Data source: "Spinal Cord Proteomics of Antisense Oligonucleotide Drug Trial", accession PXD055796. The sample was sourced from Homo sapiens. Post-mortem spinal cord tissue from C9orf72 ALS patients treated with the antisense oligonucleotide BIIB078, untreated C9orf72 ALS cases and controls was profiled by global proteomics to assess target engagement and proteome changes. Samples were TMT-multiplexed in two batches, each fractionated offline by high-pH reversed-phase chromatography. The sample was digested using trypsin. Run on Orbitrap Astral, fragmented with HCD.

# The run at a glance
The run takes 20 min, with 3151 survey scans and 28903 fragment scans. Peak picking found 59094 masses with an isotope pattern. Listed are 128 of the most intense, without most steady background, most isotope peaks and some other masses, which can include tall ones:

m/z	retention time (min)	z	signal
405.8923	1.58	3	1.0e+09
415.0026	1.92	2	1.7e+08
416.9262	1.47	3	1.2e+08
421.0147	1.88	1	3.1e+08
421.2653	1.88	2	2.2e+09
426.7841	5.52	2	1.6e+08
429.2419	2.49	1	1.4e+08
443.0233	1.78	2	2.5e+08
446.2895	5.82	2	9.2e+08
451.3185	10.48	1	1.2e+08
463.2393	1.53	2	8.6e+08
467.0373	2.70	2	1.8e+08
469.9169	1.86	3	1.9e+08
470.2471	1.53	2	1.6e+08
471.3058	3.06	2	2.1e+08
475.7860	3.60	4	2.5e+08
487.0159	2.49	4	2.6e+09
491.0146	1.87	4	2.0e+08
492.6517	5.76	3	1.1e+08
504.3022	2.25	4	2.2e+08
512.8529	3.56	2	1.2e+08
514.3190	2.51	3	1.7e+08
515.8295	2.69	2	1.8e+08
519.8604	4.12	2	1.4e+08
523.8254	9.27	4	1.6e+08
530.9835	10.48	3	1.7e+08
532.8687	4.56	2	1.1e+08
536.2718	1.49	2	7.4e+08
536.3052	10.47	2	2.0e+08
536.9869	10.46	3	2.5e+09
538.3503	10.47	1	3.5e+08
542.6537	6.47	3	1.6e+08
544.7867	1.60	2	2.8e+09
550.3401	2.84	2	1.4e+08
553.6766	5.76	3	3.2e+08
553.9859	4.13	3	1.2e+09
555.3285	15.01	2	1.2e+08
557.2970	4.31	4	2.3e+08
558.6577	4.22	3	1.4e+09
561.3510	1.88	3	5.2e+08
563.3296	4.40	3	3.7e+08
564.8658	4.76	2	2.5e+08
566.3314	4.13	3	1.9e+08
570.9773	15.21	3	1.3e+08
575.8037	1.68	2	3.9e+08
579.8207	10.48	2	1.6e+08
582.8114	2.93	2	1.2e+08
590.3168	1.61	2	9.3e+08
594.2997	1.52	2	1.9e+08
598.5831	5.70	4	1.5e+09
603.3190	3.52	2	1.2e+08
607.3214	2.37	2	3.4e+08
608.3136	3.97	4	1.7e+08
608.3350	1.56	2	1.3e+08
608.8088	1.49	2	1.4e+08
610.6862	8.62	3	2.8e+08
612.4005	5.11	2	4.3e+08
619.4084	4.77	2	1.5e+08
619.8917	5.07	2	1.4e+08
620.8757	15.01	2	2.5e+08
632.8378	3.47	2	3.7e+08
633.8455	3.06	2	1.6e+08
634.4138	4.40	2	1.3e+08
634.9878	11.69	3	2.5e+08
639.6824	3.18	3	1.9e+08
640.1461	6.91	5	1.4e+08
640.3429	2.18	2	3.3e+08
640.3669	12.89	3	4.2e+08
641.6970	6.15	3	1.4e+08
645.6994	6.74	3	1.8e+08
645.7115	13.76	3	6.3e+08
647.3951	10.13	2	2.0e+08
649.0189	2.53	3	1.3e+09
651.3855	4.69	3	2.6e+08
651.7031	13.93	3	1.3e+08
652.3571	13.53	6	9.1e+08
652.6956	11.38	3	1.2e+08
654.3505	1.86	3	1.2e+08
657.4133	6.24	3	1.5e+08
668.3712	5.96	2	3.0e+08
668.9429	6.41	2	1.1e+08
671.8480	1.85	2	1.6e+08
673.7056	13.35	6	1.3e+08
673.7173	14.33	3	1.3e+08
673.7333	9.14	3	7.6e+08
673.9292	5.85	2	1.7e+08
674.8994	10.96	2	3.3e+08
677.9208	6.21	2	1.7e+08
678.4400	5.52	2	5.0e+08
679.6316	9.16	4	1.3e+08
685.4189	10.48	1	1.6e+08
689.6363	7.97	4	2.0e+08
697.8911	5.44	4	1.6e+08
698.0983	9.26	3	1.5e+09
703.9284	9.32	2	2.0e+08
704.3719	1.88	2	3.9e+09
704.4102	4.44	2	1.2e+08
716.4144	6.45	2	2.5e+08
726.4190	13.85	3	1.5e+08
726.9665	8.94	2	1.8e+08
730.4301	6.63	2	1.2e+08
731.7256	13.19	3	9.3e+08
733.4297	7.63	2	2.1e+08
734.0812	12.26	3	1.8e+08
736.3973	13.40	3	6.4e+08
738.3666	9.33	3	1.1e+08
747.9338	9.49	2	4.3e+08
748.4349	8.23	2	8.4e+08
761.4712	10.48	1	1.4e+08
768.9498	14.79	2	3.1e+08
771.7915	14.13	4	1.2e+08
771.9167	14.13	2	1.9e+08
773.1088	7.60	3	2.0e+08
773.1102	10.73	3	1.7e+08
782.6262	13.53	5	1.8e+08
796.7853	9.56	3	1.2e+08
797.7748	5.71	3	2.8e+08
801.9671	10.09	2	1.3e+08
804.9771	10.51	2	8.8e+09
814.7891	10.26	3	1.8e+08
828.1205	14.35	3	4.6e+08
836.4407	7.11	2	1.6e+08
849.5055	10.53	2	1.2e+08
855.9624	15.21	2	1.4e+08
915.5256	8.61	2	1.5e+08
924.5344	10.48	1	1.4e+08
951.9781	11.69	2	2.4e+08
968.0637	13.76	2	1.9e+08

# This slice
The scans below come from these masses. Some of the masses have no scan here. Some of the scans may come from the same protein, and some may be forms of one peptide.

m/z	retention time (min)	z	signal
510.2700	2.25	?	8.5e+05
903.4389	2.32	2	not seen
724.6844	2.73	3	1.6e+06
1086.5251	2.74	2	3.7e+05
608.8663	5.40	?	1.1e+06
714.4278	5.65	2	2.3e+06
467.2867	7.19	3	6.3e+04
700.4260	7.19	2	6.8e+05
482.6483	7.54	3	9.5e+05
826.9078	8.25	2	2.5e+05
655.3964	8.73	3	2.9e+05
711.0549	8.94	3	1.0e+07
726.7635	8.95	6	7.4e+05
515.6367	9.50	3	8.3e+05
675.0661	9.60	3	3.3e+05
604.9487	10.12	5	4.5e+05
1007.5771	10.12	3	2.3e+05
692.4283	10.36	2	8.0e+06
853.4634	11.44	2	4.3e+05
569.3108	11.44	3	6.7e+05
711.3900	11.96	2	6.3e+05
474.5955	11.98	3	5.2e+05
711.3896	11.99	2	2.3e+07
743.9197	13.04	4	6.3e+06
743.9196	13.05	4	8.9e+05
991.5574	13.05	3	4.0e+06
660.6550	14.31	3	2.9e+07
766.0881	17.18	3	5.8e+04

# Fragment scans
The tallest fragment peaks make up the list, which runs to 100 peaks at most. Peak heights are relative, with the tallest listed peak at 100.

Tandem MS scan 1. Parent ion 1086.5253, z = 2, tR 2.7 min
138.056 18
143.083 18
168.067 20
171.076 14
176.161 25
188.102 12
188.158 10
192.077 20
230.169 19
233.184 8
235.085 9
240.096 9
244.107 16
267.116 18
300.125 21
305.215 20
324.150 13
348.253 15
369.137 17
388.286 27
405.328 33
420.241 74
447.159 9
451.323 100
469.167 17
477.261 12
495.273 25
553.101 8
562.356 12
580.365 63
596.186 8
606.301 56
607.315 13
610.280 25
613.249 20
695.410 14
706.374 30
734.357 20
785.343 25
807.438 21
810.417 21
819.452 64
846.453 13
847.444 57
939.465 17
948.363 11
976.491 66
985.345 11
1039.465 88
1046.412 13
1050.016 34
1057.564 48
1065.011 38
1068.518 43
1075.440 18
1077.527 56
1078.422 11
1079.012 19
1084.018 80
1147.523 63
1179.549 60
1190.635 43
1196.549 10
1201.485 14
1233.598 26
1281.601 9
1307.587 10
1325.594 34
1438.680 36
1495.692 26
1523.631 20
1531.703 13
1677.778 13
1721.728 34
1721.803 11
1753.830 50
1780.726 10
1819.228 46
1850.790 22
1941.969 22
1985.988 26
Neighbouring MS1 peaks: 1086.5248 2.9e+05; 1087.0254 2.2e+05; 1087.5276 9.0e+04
Peak labels: y1 +K[TMTpro] = 451.323, y2 +E = 580.365, y4 +DD = 810.417, y5 +E = 939.465, y6 +E = 1068.518, y7 +Q = 1196.549, y8 +E = 1325.594, y9 +I = 1438.680, b1 +[TMTpro]-D = 420.241, b2 +G = 477.261, b3 +E = 606.301, b4 +Q = 734.357, b5 +I = 847.444, b6 +E = 976.491, b8 +QE = 1233.598, b12 = 1721.728, y2-H2O = 562.356, y7-NH3 = 1179.549, y8-H2O = 1307.587, y11-H2O = 1677.778, a5 = 819.452, precursor-H2O++ = 1077.527, tag ion = 305.215
Proposed peptides: {"[TMTpro]-DGEQIEQEEDDEK[TMTpro]": "99%"}
Source protein: Neural cell adhesion molecule 1 (NCAM1, P13591)

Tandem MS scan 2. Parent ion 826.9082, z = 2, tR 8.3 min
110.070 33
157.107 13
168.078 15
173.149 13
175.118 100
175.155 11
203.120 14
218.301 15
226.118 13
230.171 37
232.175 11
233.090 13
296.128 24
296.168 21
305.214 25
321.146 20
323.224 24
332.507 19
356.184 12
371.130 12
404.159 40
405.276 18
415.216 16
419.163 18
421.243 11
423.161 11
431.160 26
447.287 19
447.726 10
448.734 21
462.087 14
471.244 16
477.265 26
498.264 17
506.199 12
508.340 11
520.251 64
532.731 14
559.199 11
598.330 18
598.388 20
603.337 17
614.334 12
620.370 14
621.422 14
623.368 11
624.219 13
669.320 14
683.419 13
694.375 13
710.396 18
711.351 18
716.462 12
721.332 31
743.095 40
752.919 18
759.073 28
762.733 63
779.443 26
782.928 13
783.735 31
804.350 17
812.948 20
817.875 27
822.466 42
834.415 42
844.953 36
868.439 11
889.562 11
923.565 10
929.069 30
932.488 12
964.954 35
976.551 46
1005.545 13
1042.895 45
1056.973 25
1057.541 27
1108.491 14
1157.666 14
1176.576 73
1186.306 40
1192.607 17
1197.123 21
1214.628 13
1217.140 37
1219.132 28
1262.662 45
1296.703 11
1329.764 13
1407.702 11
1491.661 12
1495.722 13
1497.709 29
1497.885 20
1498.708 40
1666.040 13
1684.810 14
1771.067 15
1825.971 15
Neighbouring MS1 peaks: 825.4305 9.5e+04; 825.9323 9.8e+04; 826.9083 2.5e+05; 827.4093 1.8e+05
Peak labels: y1 +R = 175.118, y4 +VMD = 520.251, y8 = 932.488, y10 +DE = 1176.576, b2 +[TMTpro]-GD = 477.265, b4 +DE = 721.332, b5 +L = 834.415, y1-H2O = 157.107, y3-NH3 = 404.159, b9-H2O = 1214.628, tag ion = 305.214
Proposed peptides: {"[TMTpro]-GDDELAIDVMDR": "90%"}
Source protein: Protein furry homolog-like (FRYL, O94915)

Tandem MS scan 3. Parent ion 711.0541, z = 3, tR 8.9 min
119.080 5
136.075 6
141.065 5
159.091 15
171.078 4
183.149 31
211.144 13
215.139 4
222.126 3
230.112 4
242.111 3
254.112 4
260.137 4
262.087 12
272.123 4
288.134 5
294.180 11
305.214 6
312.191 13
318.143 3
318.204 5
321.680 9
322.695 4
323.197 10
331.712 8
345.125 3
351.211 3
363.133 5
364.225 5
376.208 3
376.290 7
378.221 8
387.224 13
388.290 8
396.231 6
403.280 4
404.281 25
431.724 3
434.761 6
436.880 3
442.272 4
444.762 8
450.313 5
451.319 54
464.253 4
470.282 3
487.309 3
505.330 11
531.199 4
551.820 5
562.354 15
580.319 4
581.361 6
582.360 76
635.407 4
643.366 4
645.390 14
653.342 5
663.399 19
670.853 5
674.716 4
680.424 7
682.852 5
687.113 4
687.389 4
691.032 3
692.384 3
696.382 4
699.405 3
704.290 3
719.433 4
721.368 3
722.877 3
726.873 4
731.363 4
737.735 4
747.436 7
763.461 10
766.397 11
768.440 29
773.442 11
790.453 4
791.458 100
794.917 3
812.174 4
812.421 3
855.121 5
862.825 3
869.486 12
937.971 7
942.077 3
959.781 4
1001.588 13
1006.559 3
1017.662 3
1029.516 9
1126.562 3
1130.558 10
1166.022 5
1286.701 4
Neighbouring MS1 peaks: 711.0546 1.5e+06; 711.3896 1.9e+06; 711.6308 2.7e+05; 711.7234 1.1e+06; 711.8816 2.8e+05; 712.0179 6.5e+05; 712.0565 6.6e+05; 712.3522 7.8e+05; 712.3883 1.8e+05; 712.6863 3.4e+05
Peak labels: y1 +K[TMTpro] = 451.319, y2 +M = 582.360, y3 +W = 768.440, y4 +T = 869.486, y5 +C[Carbamidomethyl] = 1029.516, y6 +T = 1130.558, y8++ +PI = 670.853, b1 +[TMTpro]-V = 404.281, b2 +T = 505.330, b3 +G = 562.354, b4 +T = 663.399, b5 +Q = 791.458, b7 +PI = 1001.588, y3-NH3++ = 376.208, b4-H2O = 645.390, b5-H2O = 773.442, a1 = 376.290, a4 = 635.407, a5 = 763.461, int PI-CO = 183.149, int PI = 211.144, int IT = 215.139, int TQ = 230.112, int TW-CO = 260.137, int TC[Carbamidomethyl] = 262.087, int TW = 288.134, int PIT-H2O = 294.180, int PIT = 312.191, int TC[Carbamidomethyl]T-H2O = 345.125, int TC[Carbamidomethyl]T = 363.133, imm(W) = 159.091, tag ion = 305.214
Proposed peptides: {"[TMTpro]-VTGTQPITC[Carbamidomethyl]TWMK[TMTpro]": "99%"}
Source protein: Myosin light chain kinase, smooth muscle (MYLK, Q15746)

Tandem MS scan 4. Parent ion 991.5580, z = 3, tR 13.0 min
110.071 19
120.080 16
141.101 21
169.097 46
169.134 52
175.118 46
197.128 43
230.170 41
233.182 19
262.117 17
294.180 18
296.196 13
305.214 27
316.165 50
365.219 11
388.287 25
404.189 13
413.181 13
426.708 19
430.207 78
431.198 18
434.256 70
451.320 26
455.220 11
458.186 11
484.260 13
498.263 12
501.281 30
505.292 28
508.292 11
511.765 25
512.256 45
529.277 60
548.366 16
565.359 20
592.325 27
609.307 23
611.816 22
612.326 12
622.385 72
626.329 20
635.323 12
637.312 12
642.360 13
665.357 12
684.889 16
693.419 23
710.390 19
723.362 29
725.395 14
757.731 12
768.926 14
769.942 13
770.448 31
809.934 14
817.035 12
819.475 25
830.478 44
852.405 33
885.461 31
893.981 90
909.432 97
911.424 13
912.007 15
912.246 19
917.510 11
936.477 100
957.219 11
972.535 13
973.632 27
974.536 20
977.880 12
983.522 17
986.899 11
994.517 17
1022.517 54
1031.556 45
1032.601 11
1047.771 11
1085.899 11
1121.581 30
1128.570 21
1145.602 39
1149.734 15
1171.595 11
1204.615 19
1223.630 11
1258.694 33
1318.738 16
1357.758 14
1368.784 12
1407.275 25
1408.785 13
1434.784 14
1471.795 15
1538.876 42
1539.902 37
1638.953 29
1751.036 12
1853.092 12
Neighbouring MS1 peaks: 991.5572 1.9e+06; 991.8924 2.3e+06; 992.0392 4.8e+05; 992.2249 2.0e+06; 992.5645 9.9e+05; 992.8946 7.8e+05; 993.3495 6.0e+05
Peak labels: y1 +R = 175.118, y4 +YAV = 508.292, y6 +TT = 710.390, y8 +PE = 936.477, y9 +K[TMTpro] = 1368.784, y9++ = 684.889, y11 +GL = 1538.876, y11++ = 769.942, y12++ +V = 819.475, y13 +I = 1751.036, b1 +[TMTpro]-E = 434.256, b2 +A = 505.292, b3 +S = 592.325, b4 +M = 723.362, b5 +E = 852.405, b6 +G = 909.432, b7 +I = 1022.517, b8 +V = 1121.581, b11 +TIV = 1434.784, b9-H2O = 1204.615, a7 = 994.517, int MEGI = 431.198, tag ion = 305.214
Proposed peptides: {"[TMTpro]-EASMEGIVTIVGLK[TMTpro]PETTYAVR": "99%"}
Source protein: Neural cell adhesion molecule 1 (NCAM1, P13591)

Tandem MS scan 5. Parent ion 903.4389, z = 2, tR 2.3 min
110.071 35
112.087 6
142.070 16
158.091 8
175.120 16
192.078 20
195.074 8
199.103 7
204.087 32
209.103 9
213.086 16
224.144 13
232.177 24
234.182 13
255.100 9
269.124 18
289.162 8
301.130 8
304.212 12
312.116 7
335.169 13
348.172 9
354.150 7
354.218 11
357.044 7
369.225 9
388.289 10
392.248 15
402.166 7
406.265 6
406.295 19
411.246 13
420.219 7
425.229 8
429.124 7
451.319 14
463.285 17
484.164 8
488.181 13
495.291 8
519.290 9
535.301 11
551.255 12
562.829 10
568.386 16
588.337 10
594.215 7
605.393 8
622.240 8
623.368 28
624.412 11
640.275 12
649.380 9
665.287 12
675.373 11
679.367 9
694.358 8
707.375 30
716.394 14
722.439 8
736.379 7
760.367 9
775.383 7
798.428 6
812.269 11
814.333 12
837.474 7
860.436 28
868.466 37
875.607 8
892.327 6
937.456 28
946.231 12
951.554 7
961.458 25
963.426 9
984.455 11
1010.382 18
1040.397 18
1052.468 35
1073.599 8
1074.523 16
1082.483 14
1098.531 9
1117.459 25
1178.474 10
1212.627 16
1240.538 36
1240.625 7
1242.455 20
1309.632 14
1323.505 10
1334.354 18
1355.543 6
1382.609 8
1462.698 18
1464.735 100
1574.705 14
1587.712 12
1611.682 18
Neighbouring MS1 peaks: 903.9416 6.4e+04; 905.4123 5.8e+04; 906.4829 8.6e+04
Peak labels: y1 +K[TMTpro] = 451.319, y3 +GD = 623.368, y6 +DDM = 984.455, b1 +[TMTpro]-T = 406.265, b2 +E = 535.301, b6 = 937.456, b7 +D = 1052.468, b9 +MG = 1240.538, b10 +D = 1355.543, y10-H2O = 1382.609, b3-H2O = 588.337, b4-H2O = 675.373
Proposed peptides: {"[TMTpro]-TEASEDDMGDK[TMTpro]": "90%"}
Source protein: Receptor expression-enhancing protein 2 (REEP2, Q9BRK0)

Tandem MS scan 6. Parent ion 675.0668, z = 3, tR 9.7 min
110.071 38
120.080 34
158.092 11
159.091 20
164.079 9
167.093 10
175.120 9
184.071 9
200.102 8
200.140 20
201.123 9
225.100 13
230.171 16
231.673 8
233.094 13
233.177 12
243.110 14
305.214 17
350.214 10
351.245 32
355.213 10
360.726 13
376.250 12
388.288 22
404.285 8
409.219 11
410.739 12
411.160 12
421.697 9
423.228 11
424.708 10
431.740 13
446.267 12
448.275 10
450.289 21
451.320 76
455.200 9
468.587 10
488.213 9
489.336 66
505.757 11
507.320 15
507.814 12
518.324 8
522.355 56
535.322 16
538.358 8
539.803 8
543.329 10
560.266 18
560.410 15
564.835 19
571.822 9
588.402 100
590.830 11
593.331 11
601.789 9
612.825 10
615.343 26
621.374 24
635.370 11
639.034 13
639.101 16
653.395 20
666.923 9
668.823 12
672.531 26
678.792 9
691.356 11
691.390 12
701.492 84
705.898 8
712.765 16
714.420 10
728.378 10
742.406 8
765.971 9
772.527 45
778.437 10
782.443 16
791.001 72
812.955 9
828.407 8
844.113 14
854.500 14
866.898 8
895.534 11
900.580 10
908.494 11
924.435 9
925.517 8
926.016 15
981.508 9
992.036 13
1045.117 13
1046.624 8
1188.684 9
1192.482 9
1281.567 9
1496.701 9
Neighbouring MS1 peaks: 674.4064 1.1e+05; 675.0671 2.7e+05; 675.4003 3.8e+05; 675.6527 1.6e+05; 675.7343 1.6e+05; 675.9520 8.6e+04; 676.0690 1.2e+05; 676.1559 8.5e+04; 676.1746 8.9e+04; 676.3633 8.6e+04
Peak labels: y1 +K[TMTpro] = 451.320, y2 +A = 522.355, y3 +M = 653.395, y4 +E = 782.443, y5 +I = 895.534, b1 +[TMTpro]-A = 376.250, b2 +L = 489.336, b3 +V = 588.402, b4 +I = 701.492, b5 +A = 772.527, b6 +Q = 900.580, a3 = 560.410, tag ion = 305.214
Proposed peptides: {"[TMTpro]-ALVIAQNNIEMAK[TMTpro]": "99%"}
Source protein: E3 ubiquitin-protein ligase CBL (CBL, P22681)

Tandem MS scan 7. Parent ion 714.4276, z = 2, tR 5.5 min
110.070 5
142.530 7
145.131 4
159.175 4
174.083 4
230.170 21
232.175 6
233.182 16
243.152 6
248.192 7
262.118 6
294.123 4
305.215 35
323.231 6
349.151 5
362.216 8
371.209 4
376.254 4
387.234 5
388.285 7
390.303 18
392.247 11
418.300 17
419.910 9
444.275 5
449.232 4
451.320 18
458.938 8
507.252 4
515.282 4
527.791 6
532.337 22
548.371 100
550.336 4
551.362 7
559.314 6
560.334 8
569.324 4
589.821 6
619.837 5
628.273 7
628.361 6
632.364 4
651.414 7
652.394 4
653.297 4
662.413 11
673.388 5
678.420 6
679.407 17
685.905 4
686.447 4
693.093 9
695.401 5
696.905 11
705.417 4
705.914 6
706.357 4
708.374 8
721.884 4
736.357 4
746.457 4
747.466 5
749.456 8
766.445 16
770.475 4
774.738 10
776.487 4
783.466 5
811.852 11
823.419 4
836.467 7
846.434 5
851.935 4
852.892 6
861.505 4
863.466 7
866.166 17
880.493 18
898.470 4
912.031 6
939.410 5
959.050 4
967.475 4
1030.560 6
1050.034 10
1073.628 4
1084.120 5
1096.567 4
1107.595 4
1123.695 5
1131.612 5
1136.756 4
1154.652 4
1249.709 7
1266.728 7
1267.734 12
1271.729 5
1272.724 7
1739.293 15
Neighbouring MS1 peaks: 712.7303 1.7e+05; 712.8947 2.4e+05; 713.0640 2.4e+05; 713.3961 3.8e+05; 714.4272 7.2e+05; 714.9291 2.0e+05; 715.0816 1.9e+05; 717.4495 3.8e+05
Peak labels: y1 +K[TMTpro] = 451.320, y2 +P = 548.371, y3 +N = 662.413, y4 +S = 749.456, b1 +[TMTpro]-I = 418.300, b2 +N = 532.337, b3 +F = 679.407, b4 +S = 766.445, b5 +N = 880.493, b5-NH3 = 863.466, a1 = 390.303, a3 = 651.414, precursor-H2O++ = 705.417, precursor-NH3++ = 705.914, int NFS = 349.151, tag ion = 305.215
Proposed peptides: {"[TMTpro]-INFSNPK[TMTpro]": "99%"}
Source protein: Calcipressin-2 (RCAN2, Q14206)

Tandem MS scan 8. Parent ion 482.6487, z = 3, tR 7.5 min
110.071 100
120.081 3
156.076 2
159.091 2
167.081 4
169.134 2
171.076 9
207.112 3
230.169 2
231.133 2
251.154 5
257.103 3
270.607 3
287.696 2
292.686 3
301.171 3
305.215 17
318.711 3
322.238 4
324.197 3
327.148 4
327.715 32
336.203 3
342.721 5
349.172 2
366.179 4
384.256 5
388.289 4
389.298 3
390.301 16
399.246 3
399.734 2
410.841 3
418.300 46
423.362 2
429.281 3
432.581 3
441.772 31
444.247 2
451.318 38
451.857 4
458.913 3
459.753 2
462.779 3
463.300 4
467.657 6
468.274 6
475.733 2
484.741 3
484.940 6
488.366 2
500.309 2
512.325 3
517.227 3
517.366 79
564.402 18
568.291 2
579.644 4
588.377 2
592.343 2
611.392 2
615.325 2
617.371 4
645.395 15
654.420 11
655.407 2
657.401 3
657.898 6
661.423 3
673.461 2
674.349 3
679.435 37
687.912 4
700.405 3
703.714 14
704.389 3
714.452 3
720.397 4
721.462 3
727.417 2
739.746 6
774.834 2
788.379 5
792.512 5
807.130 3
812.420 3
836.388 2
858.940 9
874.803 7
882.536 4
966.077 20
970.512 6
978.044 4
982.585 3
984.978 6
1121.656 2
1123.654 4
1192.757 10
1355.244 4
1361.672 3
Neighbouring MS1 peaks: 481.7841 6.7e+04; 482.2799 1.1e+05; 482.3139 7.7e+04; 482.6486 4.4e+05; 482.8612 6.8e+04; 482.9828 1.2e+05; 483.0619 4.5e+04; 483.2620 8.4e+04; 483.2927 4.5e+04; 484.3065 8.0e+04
Peak labels: y1 +K[TMTpro] = 451.318, y2 +L = 564.402, y3 +D = 679.435, y4 +L = 792.512, b1 +[TMTpro]-I = 418.300, b2 +V = 517.366, b3 +H = 654.420, b3++ = 327.715, b4++ +L = 384.256, b5 +D = 882.536, b5++ = 441.772, y3-H2O = 661.423, b3-H2O++ = 318.711, a1 = 390.301, int HLD = 366.179, imm(H) = 110.071, tag ion = 305.215
Proposed peptides: {"[TMTpro]-IVHLDLK[TMTpro]": "90%", "[TMTpro]-LVHLDLK[TMTpro]": "10%"}
These differ only by I and L, which have the same mass.
Source protein: Myosin light chain kinase, smooth muscle (MYLK, Q15746) (or a close relative)

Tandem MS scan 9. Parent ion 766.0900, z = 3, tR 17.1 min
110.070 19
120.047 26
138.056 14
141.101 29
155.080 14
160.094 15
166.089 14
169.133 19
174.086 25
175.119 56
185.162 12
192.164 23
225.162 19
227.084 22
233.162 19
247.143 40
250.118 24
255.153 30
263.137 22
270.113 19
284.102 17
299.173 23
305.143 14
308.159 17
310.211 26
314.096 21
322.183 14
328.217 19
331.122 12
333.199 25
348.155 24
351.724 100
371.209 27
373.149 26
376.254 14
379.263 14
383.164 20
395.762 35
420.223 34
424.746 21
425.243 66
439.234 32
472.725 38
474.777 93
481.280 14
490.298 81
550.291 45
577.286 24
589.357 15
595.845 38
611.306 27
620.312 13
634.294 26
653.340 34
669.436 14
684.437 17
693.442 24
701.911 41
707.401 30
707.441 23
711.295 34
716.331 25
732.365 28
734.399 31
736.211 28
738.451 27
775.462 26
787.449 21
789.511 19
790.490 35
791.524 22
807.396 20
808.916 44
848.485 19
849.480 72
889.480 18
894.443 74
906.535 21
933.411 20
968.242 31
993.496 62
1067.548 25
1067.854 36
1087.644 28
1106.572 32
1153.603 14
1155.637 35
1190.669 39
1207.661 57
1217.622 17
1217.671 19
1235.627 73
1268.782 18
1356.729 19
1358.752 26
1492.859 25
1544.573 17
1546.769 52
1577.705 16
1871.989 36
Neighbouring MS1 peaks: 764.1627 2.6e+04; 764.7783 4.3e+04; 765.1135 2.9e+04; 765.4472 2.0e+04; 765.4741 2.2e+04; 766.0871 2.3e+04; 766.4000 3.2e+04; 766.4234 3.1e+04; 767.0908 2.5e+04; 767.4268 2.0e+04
Peak labels: y1 +R = 175.119, y7 = 807.396, y8 +S = 894.443, y9 +V = 993.496, y10 +I = 1106.572, y11 +E = 1235.627, b1 +[TMTpro]-A = 376.254, b2 +N = 490.298, b5 +IVM[Oxidation] = 849.480, b8 +VLE = 1190.669, y6-H2O = 732.365, y11-H2O = 1217.622, b4-H2O = 684.437
Proposed peptides: {"[TMTpro]-ANIVM[Oxidation]VLEIVSGGELFER": "98%"}
Source protein: Myosin light chain kinase, smooth muscle (MYLK, Q15746)

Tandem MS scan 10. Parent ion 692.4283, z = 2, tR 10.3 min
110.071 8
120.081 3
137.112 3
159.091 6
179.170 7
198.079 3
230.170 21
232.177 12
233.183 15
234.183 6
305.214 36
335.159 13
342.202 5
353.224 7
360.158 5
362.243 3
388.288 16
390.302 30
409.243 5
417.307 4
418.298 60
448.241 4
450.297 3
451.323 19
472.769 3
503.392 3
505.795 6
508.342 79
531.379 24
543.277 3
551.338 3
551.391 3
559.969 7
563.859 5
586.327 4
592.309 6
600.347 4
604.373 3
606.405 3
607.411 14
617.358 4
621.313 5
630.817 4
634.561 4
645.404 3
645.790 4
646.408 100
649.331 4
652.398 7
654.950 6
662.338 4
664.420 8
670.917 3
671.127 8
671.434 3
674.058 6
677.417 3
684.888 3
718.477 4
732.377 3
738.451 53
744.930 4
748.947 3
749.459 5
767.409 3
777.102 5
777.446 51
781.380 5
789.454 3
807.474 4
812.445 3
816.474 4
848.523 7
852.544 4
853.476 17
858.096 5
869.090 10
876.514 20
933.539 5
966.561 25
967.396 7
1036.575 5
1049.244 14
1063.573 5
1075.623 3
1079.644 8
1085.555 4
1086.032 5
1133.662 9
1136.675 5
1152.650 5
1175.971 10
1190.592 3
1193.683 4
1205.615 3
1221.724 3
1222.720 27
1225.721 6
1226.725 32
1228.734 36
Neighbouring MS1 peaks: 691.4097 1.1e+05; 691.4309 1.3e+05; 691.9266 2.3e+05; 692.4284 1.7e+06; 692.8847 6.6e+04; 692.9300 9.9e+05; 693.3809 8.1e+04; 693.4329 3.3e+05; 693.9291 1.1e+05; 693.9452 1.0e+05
Peak labels: y1 +K[TMTpro] = 451.323, y2 +G = 508.342, y3 +V = 607.411, y4 +M = 738.451, y5 +D = 853.476, y6 +L = 966.561, b1 +[TMTpro]-L = 418.298, b2 +L = 531.379, b3 +D = 646.408, b4 +M = 777.446, b5 +V = 876.514, b6 +G = 933.539, a1 = 390.302, a2 = 503.392, a4 = 749.459, a5 = 848.523, int LDM = 360.158, tag ion = 305.214
Proposed peptides: {"[TMTpro]-LLDMVGK[TMTpro]": "99%"}
Source protein: GTP-binding protein Rheb (RHEB, Q15382)

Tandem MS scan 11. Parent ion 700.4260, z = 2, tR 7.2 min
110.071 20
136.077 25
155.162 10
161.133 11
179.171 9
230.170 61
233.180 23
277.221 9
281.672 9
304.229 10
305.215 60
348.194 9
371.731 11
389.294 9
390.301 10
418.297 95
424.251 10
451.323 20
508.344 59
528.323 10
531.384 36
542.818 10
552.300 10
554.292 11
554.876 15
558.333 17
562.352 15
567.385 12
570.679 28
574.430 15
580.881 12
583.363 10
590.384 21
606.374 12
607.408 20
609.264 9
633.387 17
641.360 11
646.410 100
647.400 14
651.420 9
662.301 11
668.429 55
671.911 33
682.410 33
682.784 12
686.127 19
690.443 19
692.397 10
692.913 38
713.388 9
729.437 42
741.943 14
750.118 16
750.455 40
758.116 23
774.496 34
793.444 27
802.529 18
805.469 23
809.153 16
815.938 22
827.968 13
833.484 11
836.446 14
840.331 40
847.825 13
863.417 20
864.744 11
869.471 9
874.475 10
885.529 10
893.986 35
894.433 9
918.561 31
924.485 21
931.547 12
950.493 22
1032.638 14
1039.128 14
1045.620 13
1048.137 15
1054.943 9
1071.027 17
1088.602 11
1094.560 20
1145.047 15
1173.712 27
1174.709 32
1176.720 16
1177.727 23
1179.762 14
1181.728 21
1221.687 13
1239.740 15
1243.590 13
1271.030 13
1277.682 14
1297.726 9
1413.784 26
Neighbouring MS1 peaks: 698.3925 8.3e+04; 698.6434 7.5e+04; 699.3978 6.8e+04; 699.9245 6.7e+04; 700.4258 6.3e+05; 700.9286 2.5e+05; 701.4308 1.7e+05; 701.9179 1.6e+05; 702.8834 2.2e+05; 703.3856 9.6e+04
Relative to scan 10, this peptide measures about 16.00 Da heavier. The peaks in common include scan 10's b1, b2, b3, y1, y2 and y3. Moved by the same mass: that scan's b4 to 793.444, y5 to 869.471.
Peak labels: y1 +K[TMTpro] = 451.323, y2 +G = 508.344, y3 +V = 607.408, y5 +DM[Oxidation] = 869.471, b1 +[TMTpro]-L = 418.297, b2 +L = 531.384, b3 +D = 646.410, b4 +M[Oxidation] = 793.444, y3-NH3 = 590.384, y4-CH4SO = 690.443, y5-CH4SO = 805.469, y6-CH4SO = 918.561, a1 = 390.301, precursor-CH4SO++ = 668.429, tag ion = 305.215
Proposed peptides: {"[TMTpro]-LLDM[Oxidation]VGK[TMTpro]": "99%"}
Source protein: GTP-binding protein Rheb (RHEB, Q15382)

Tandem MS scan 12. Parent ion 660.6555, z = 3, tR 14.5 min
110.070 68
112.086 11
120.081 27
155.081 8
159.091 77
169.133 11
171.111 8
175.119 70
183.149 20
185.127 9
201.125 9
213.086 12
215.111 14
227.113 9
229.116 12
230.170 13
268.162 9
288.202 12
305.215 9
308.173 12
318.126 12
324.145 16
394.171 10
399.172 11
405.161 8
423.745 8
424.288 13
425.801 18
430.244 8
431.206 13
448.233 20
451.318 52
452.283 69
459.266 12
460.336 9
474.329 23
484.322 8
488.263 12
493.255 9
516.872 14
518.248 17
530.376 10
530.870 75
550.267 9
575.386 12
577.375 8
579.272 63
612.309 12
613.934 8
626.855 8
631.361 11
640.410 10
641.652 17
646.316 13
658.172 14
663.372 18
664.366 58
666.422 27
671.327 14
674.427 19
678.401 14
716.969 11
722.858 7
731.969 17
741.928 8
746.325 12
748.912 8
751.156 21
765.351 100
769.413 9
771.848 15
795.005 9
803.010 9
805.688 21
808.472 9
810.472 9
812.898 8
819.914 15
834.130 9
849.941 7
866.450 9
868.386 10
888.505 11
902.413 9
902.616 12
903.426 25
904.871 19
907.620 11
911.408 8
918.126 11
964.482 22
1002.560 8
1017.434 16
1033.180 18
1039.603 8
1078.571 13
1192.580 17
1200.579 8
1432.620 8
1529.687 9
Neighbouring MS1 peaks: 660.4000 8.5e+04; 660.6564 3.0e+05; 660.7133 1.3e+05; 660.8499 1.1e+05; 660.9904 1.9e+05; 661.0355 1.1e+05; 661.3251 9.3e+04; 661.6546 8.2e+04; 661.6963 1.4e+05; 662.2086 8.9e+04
Peak labels: y1 +R = 175.119, y3 +LC[Carbamidomethyl] = 448.233, y4 +M = 579.272, y5 +W = 765.351, y6 +H = 902.413, y7 +D = 1017.434, b1 +[TMTpro]-F = 452.283, b3 +PD = 664.366, b11++ = 903.426, y2-NH3 = 318.126, y3-NH3 = 431.206, a1 = 424.288, int MLC[Carbamidomethyl] = 405.161, imm(H) = 110.070, imm(R-NH3) = 112.086, imm(F) = 120.081, imm(W) = 159.091, tag ion = 305.215
Proposed peptides: {"[TMTpro]-FPDWLDHWMLC[Carbamidomethyl]R": "99%"}
Source protein: Metalloreductase STEAP4 (STEAP4, Q687X5)

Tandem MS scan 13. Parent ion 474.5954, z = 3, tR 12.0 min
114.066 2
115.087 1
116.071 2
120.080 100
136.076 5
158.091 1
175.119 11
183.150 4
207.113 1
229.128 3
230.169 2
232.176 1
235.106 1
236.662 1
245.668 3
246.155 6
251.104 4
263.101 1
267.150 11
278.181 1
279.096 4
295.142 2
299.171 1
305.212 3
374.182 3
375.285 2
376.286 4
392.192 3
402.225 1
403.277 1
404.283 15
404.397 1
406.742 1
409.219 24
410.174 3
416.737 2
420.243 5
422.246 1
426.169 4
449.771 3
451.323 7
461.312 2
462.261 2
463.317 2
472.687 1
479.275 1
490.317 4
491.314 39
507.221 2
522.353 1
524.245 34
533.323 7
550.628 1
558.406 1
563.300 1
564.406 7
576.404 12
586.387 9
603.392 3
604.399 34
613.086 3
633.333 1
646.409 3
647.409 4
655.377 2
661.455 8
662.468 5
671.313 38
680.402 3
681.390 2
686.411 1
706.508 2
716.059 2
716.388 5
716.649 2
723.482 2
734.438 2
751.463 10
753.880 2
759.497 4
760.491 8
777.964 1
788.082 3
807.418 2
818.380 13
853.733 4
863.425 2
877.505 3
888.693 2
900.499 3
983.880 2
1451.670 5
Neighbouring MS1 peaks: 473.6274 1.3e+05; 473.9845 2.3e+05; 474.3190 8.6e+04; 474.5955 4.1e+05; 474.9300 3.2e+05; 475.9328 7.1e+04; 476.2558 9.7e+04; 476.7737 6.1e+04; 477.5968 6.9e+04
Peak labels: y1 +R = 175.119, y2 +A = 246.155, y3 +Y = 409.219, y4 +D = 524.245, y5 +F = 671.313, y6 +F = 818.380, b1 +[TMTpro]-V = 404.283, b2 +S = 491.314, b3 +I = 604.399, b4 +F = 751.463, y1-NH3 = 158.091, y2-NH3 = 229.128, y3-NH3 = 392.192, y4-NH3 = 507.221, b3-H2O = 586.387, a1 = 376.286, a2 = 463.317, a3 = 576.404, int YA-CO = 207.113, int YA = 235.106, int DY-CO = 251.104, int FD = 263.101, int FF-CO = 267.150, int DY = 279.096, int FF = 295.142, imm(F) = 120.080, imm(Y) = 136.076, tag ion = 305.212
Proposed peptides: {"[TMTpro]-VSIFFDYAR": "99%"}
Source protein: V-type proton ATPase subunit H (ATP6V1H, Q9UI12)

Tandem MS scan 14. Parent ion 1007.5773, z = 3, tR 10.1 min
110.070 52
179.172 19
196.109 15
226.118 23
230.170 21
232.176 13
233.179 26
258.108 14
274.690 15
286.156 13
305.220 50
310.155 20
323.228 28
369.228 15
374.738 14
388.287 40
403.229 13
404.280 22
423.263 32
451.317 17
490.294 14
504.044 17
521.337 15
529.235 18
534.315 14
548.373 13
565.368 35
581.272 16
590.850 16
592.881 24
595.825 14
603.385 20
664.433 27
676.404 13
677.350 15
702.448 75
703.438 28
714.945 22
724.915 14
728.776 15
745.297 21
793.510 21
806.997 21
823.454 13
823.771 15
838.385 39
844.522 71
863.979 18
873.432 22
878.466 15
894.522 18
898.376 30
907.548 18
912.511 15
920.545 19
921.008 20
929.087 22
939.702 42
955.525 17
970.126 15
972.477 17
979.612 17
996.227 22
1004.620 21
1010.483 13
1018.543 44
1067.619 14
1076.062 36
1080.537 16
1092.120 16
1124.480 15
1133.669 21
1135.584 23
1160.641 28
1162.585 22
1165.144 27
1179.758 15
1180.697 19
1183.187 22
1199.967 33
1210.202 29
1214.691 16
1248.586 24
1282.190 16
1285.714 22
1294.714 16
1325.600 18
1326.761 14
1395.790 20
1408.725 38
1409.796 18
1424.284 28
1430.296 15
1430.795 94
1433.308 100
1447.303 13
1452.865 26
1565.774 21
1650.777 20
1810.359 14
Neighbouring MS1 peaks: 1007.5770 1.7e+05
Peak labels: y1 +K[TMTpro] = 451.317, y2 +N = 565.368, y3 +V = 664.433, y9 = 1408.725, y10++ +K[TMTpro] = 921.008, y17++ = 1294.714, b2 +[TMTpro]-QG = 490.294, b3 +I = 603.385, b4 +V = 702.448, b7 +HLD = 1067.619, b7++ = 534.315, b8 +L = 1180.697, b8++ = 590.850, b9++ +K[TMTpro] = 806.997, b17++ = 1285.714, y10-NH3++ = 912.511, imm(H) = 110.070
Proposed peptides: {"[TMTpro]-QGIVHLDLK[TMTpro]PENIMC[Carbamidomethyl]VNK[TMTpro]": "99%"}
Source protein: Myosin light chain kinase, smooth muscle (MYLK, Q15746)

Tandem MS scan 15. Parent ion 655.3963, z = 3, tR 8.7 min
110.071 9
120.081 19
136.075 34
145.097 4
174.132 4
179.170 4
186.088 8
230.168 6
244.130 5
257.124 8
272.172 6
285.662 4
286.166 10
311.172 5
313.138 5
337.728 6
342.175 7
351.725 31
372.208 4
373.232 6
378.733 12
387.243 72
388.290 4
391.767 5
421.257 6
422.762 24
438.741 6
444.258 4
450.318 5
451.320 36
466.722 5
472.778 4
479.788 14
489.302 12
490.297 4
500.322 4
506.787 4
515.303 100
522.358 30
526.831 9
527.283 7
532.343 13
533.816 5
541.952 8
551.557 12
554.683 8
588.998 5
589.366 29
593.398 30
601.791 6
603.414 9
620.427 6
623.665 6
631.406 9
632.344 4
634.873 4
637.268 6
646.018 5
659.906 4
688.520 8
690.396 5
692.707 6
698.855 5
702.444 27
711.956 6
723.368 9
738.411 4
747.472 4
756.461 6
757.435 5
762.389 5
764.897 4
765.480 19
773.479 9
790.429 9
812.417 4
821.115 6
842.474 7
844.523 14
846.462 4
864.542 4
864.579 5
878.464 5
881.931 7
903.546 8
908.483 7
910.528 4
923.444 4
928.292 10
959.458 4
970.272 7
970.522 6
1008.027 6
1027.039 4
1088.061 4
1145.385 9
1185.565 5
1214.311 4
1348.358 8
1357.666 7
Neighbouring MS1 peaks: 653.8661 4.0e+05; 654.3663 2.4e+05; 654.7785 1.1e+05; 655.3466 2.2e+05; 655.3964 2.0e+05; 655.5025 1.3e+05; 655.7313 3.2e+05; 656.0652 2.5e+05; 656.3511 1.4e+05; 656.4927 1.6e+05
Peak labels: y1 +K[TMTpro] = 451.320, y2 +A = 522.358, y3 +A = 593.398, y5 +TA = 765.480, y6 +V = 864.542, b3 +[TMTpro]-GLN = 589.366, b4 +L = 702.444, b5 +A = 773.479, b6 +A = 844.523, y5-H2O = 747.472, b5-NH3 = 756.461, int TAA = 244.130, int AAN = 257.124
Proposed peptides: {"[TMTpro]-GLNLAANAAVTAAAK[TMTpro]": "99%"}
Source protein: Receptor expression-enhancing protein 2 (REEP2, Q9BRK0)

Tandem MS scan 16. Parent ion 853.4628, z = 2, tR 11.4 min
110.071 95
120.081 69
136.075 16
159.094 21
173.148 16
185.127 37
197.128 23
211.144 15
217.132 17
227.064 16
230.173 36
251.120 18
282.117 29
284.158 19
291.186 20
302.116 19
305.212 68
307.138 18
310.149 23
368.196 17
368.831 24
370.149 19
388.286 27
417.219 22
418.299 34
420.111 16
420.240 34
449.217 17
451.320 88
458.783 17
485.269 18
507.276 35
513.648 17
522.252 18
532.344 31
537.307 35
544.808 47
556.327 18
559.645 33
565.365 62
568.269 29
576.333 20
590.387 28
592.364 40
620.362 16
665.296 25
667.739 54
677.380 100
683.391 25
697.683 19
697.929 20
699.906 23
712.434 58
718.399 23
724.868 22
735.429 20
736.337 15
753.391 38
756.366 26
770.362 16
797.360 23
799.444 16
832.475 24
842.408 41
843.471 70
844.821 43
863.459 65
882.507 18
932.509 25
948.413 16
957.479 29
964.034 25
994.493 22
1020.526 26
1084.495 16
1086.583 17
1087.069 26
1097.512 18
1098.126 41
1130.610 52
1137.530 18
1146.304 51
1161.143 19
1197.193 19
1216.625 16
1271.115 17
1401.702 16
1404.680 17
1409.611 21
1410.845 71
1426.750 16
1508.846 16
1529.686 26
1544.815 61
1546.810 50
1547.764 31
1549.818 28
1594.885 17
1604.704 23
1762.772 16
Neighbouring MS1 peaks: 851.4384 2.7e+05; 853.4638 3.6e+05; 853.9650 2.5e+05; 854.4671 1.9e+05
Peak labels: y1 +K[TMTpro] = 451.320, y2 +N = 565.365, y3 +F = 712.434, y4 +M = 843.471, y6 +GW = 1086.583, b1 +[TMTpro]-D = 420.240, b2 +S = 507.276, b3 +L = 620.362, b4 +G = 677.380, b5 +W = 863.459, b6 +M = 994.493, a3 = 592.364, imm(F) = 120.081, imm(W) = 159.094, tag ion = 305.212
Proposed peptides: {"[TMTpro]-DSLGWMFNK[TMTpro]": "99%"}
Source protein: Testican-1 (SPOCK1, Q08629)

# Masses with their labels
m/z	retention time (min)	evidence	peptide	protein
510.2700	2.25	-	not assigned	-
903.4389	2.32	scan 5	[TMTpro]-TEASEDDMGDK[TMTpro]	REEP2
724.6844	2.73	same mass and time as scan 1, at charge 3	[TMTpro]-DGEQIEQEEDDEK[TMTpro]	NCAM1
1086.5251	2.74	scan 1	[TMTpro]-DGEQIEQEEDDEK[TMTpro]	NCAM1
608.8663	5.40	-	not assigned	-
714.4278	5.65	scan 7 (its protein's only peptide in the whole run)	[TMTpro]-INFSNPK[TMTpro]	RCAN2 (rests on one peptide)
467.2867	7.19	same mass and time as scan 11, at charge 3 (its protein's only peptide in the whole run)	[TMTpro]-LLDM[Oxidation]VGK[TMTpro]	RHEB (rests on one peptide)
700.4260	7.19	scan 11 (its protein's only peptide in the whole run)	[TMTpro]-LLDM[Oxidation]VGK[TMTpro]	RHEB (rests on one peptide)
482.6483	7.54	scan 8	[TMTpro]-IVHLDLK[TMTpro]	MYLK (or a close relative)
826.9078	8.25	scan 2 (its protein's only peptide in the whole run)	[TMTpro]-GDDELAIDVMDR	FRYL (rests on one peptide)
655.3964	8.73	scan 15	[TMTpro]-GLNLAANAAVTAAAK[TMTpro]	REEP2
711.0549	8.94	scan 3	[TMTpro]-VTGTQPITC[Carbamidomethyl]TWMK[TMTpro]	MYLK
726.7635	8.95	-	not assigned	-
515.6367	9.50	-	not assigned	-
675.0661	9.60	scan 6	[TMTpro]-ALVIAQNNIEMAK[TMTpro]	CBL
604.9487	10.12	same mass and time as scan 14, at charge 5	[TMTpro]-QGIVHLDLK[TMTpro]PENIMC[Carbamidomethyl]VNK[TMTpro]	MYLK
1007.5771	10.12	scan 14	[TMTpro]-QGIVHLDLK[TMTpro]PENIMC[Carbamidomethyl]VNK[TMTpro]	MYLK
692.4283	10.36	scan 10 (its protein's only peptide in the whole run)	[TMTpro]-LLDMVGK[TMTpro]	RHEB (rests on one peptide)
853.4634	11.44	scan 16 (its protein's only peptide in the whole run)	[TMTpro]-DSLGWMFNK[TMTpro]	SPOCK1 (rests on one peptide)
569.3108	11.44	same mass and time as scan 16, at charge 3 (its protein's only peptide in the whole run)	[TMTpro]-DSLGWMFNK[TMTpro]	SPOCK1 (rests on one peptide)
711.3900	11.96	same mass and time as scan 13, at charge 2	[TMTpro]-VSIFFDYAR	ATP6V1H
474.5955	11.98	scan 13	[TMTpro]-VSIFFDYAR	ATP6V1H
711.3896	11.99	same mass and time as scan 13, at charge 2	[TMTpro]-VSIFFDYAR	ATP6V1H
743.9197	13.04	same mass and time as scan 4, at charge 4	[TMTpro]-EASMEGIVTIVGLK[TMTpro]PETTYAVR	NCAM1
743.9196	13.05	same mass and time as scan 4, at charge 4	[TMTpro]-EASMEGIVTIVGLK[TMTpro]PETTYAVR	NCAM1
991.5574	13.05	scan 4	[TMTpro]-EASMEGIVTIVGLK[TMTpro]PETTYAVR	NCAM1
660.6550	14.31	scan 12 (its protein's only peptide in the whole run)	[TMTpro]-FPDWLDHWMLC[Carbamidomethyl]R	STEAP4 (rests on one peptide)
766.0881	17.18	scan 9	[TMTpro]-ANIVM[Oxidation]VLEIVSGGELFER	MYLK

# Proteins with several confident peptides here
- Scans 1 and 4: 2 peptides of Neural cell adhesion molecule 1 (NCAM1, P13591). These scans cover residues 250-262 and 564-585 of its 858 residues.
- Scans 3, 8, 9 and 14: 4 peptides of Myosin light chain kinase, smooth muscle (MYLK, Q15746). These scans cover residues 1261-1273, 1532-1549 and 1579-1596 of its 1914 residues. 1 of the peptides could also come from a close relative.
- Scans 5 and 15: 2 peptides of Receptor expression-enhancing protein 2 (REEP2, Q9BRK0). These scans cover residues 125-139 and 205-215 of its 252 residues.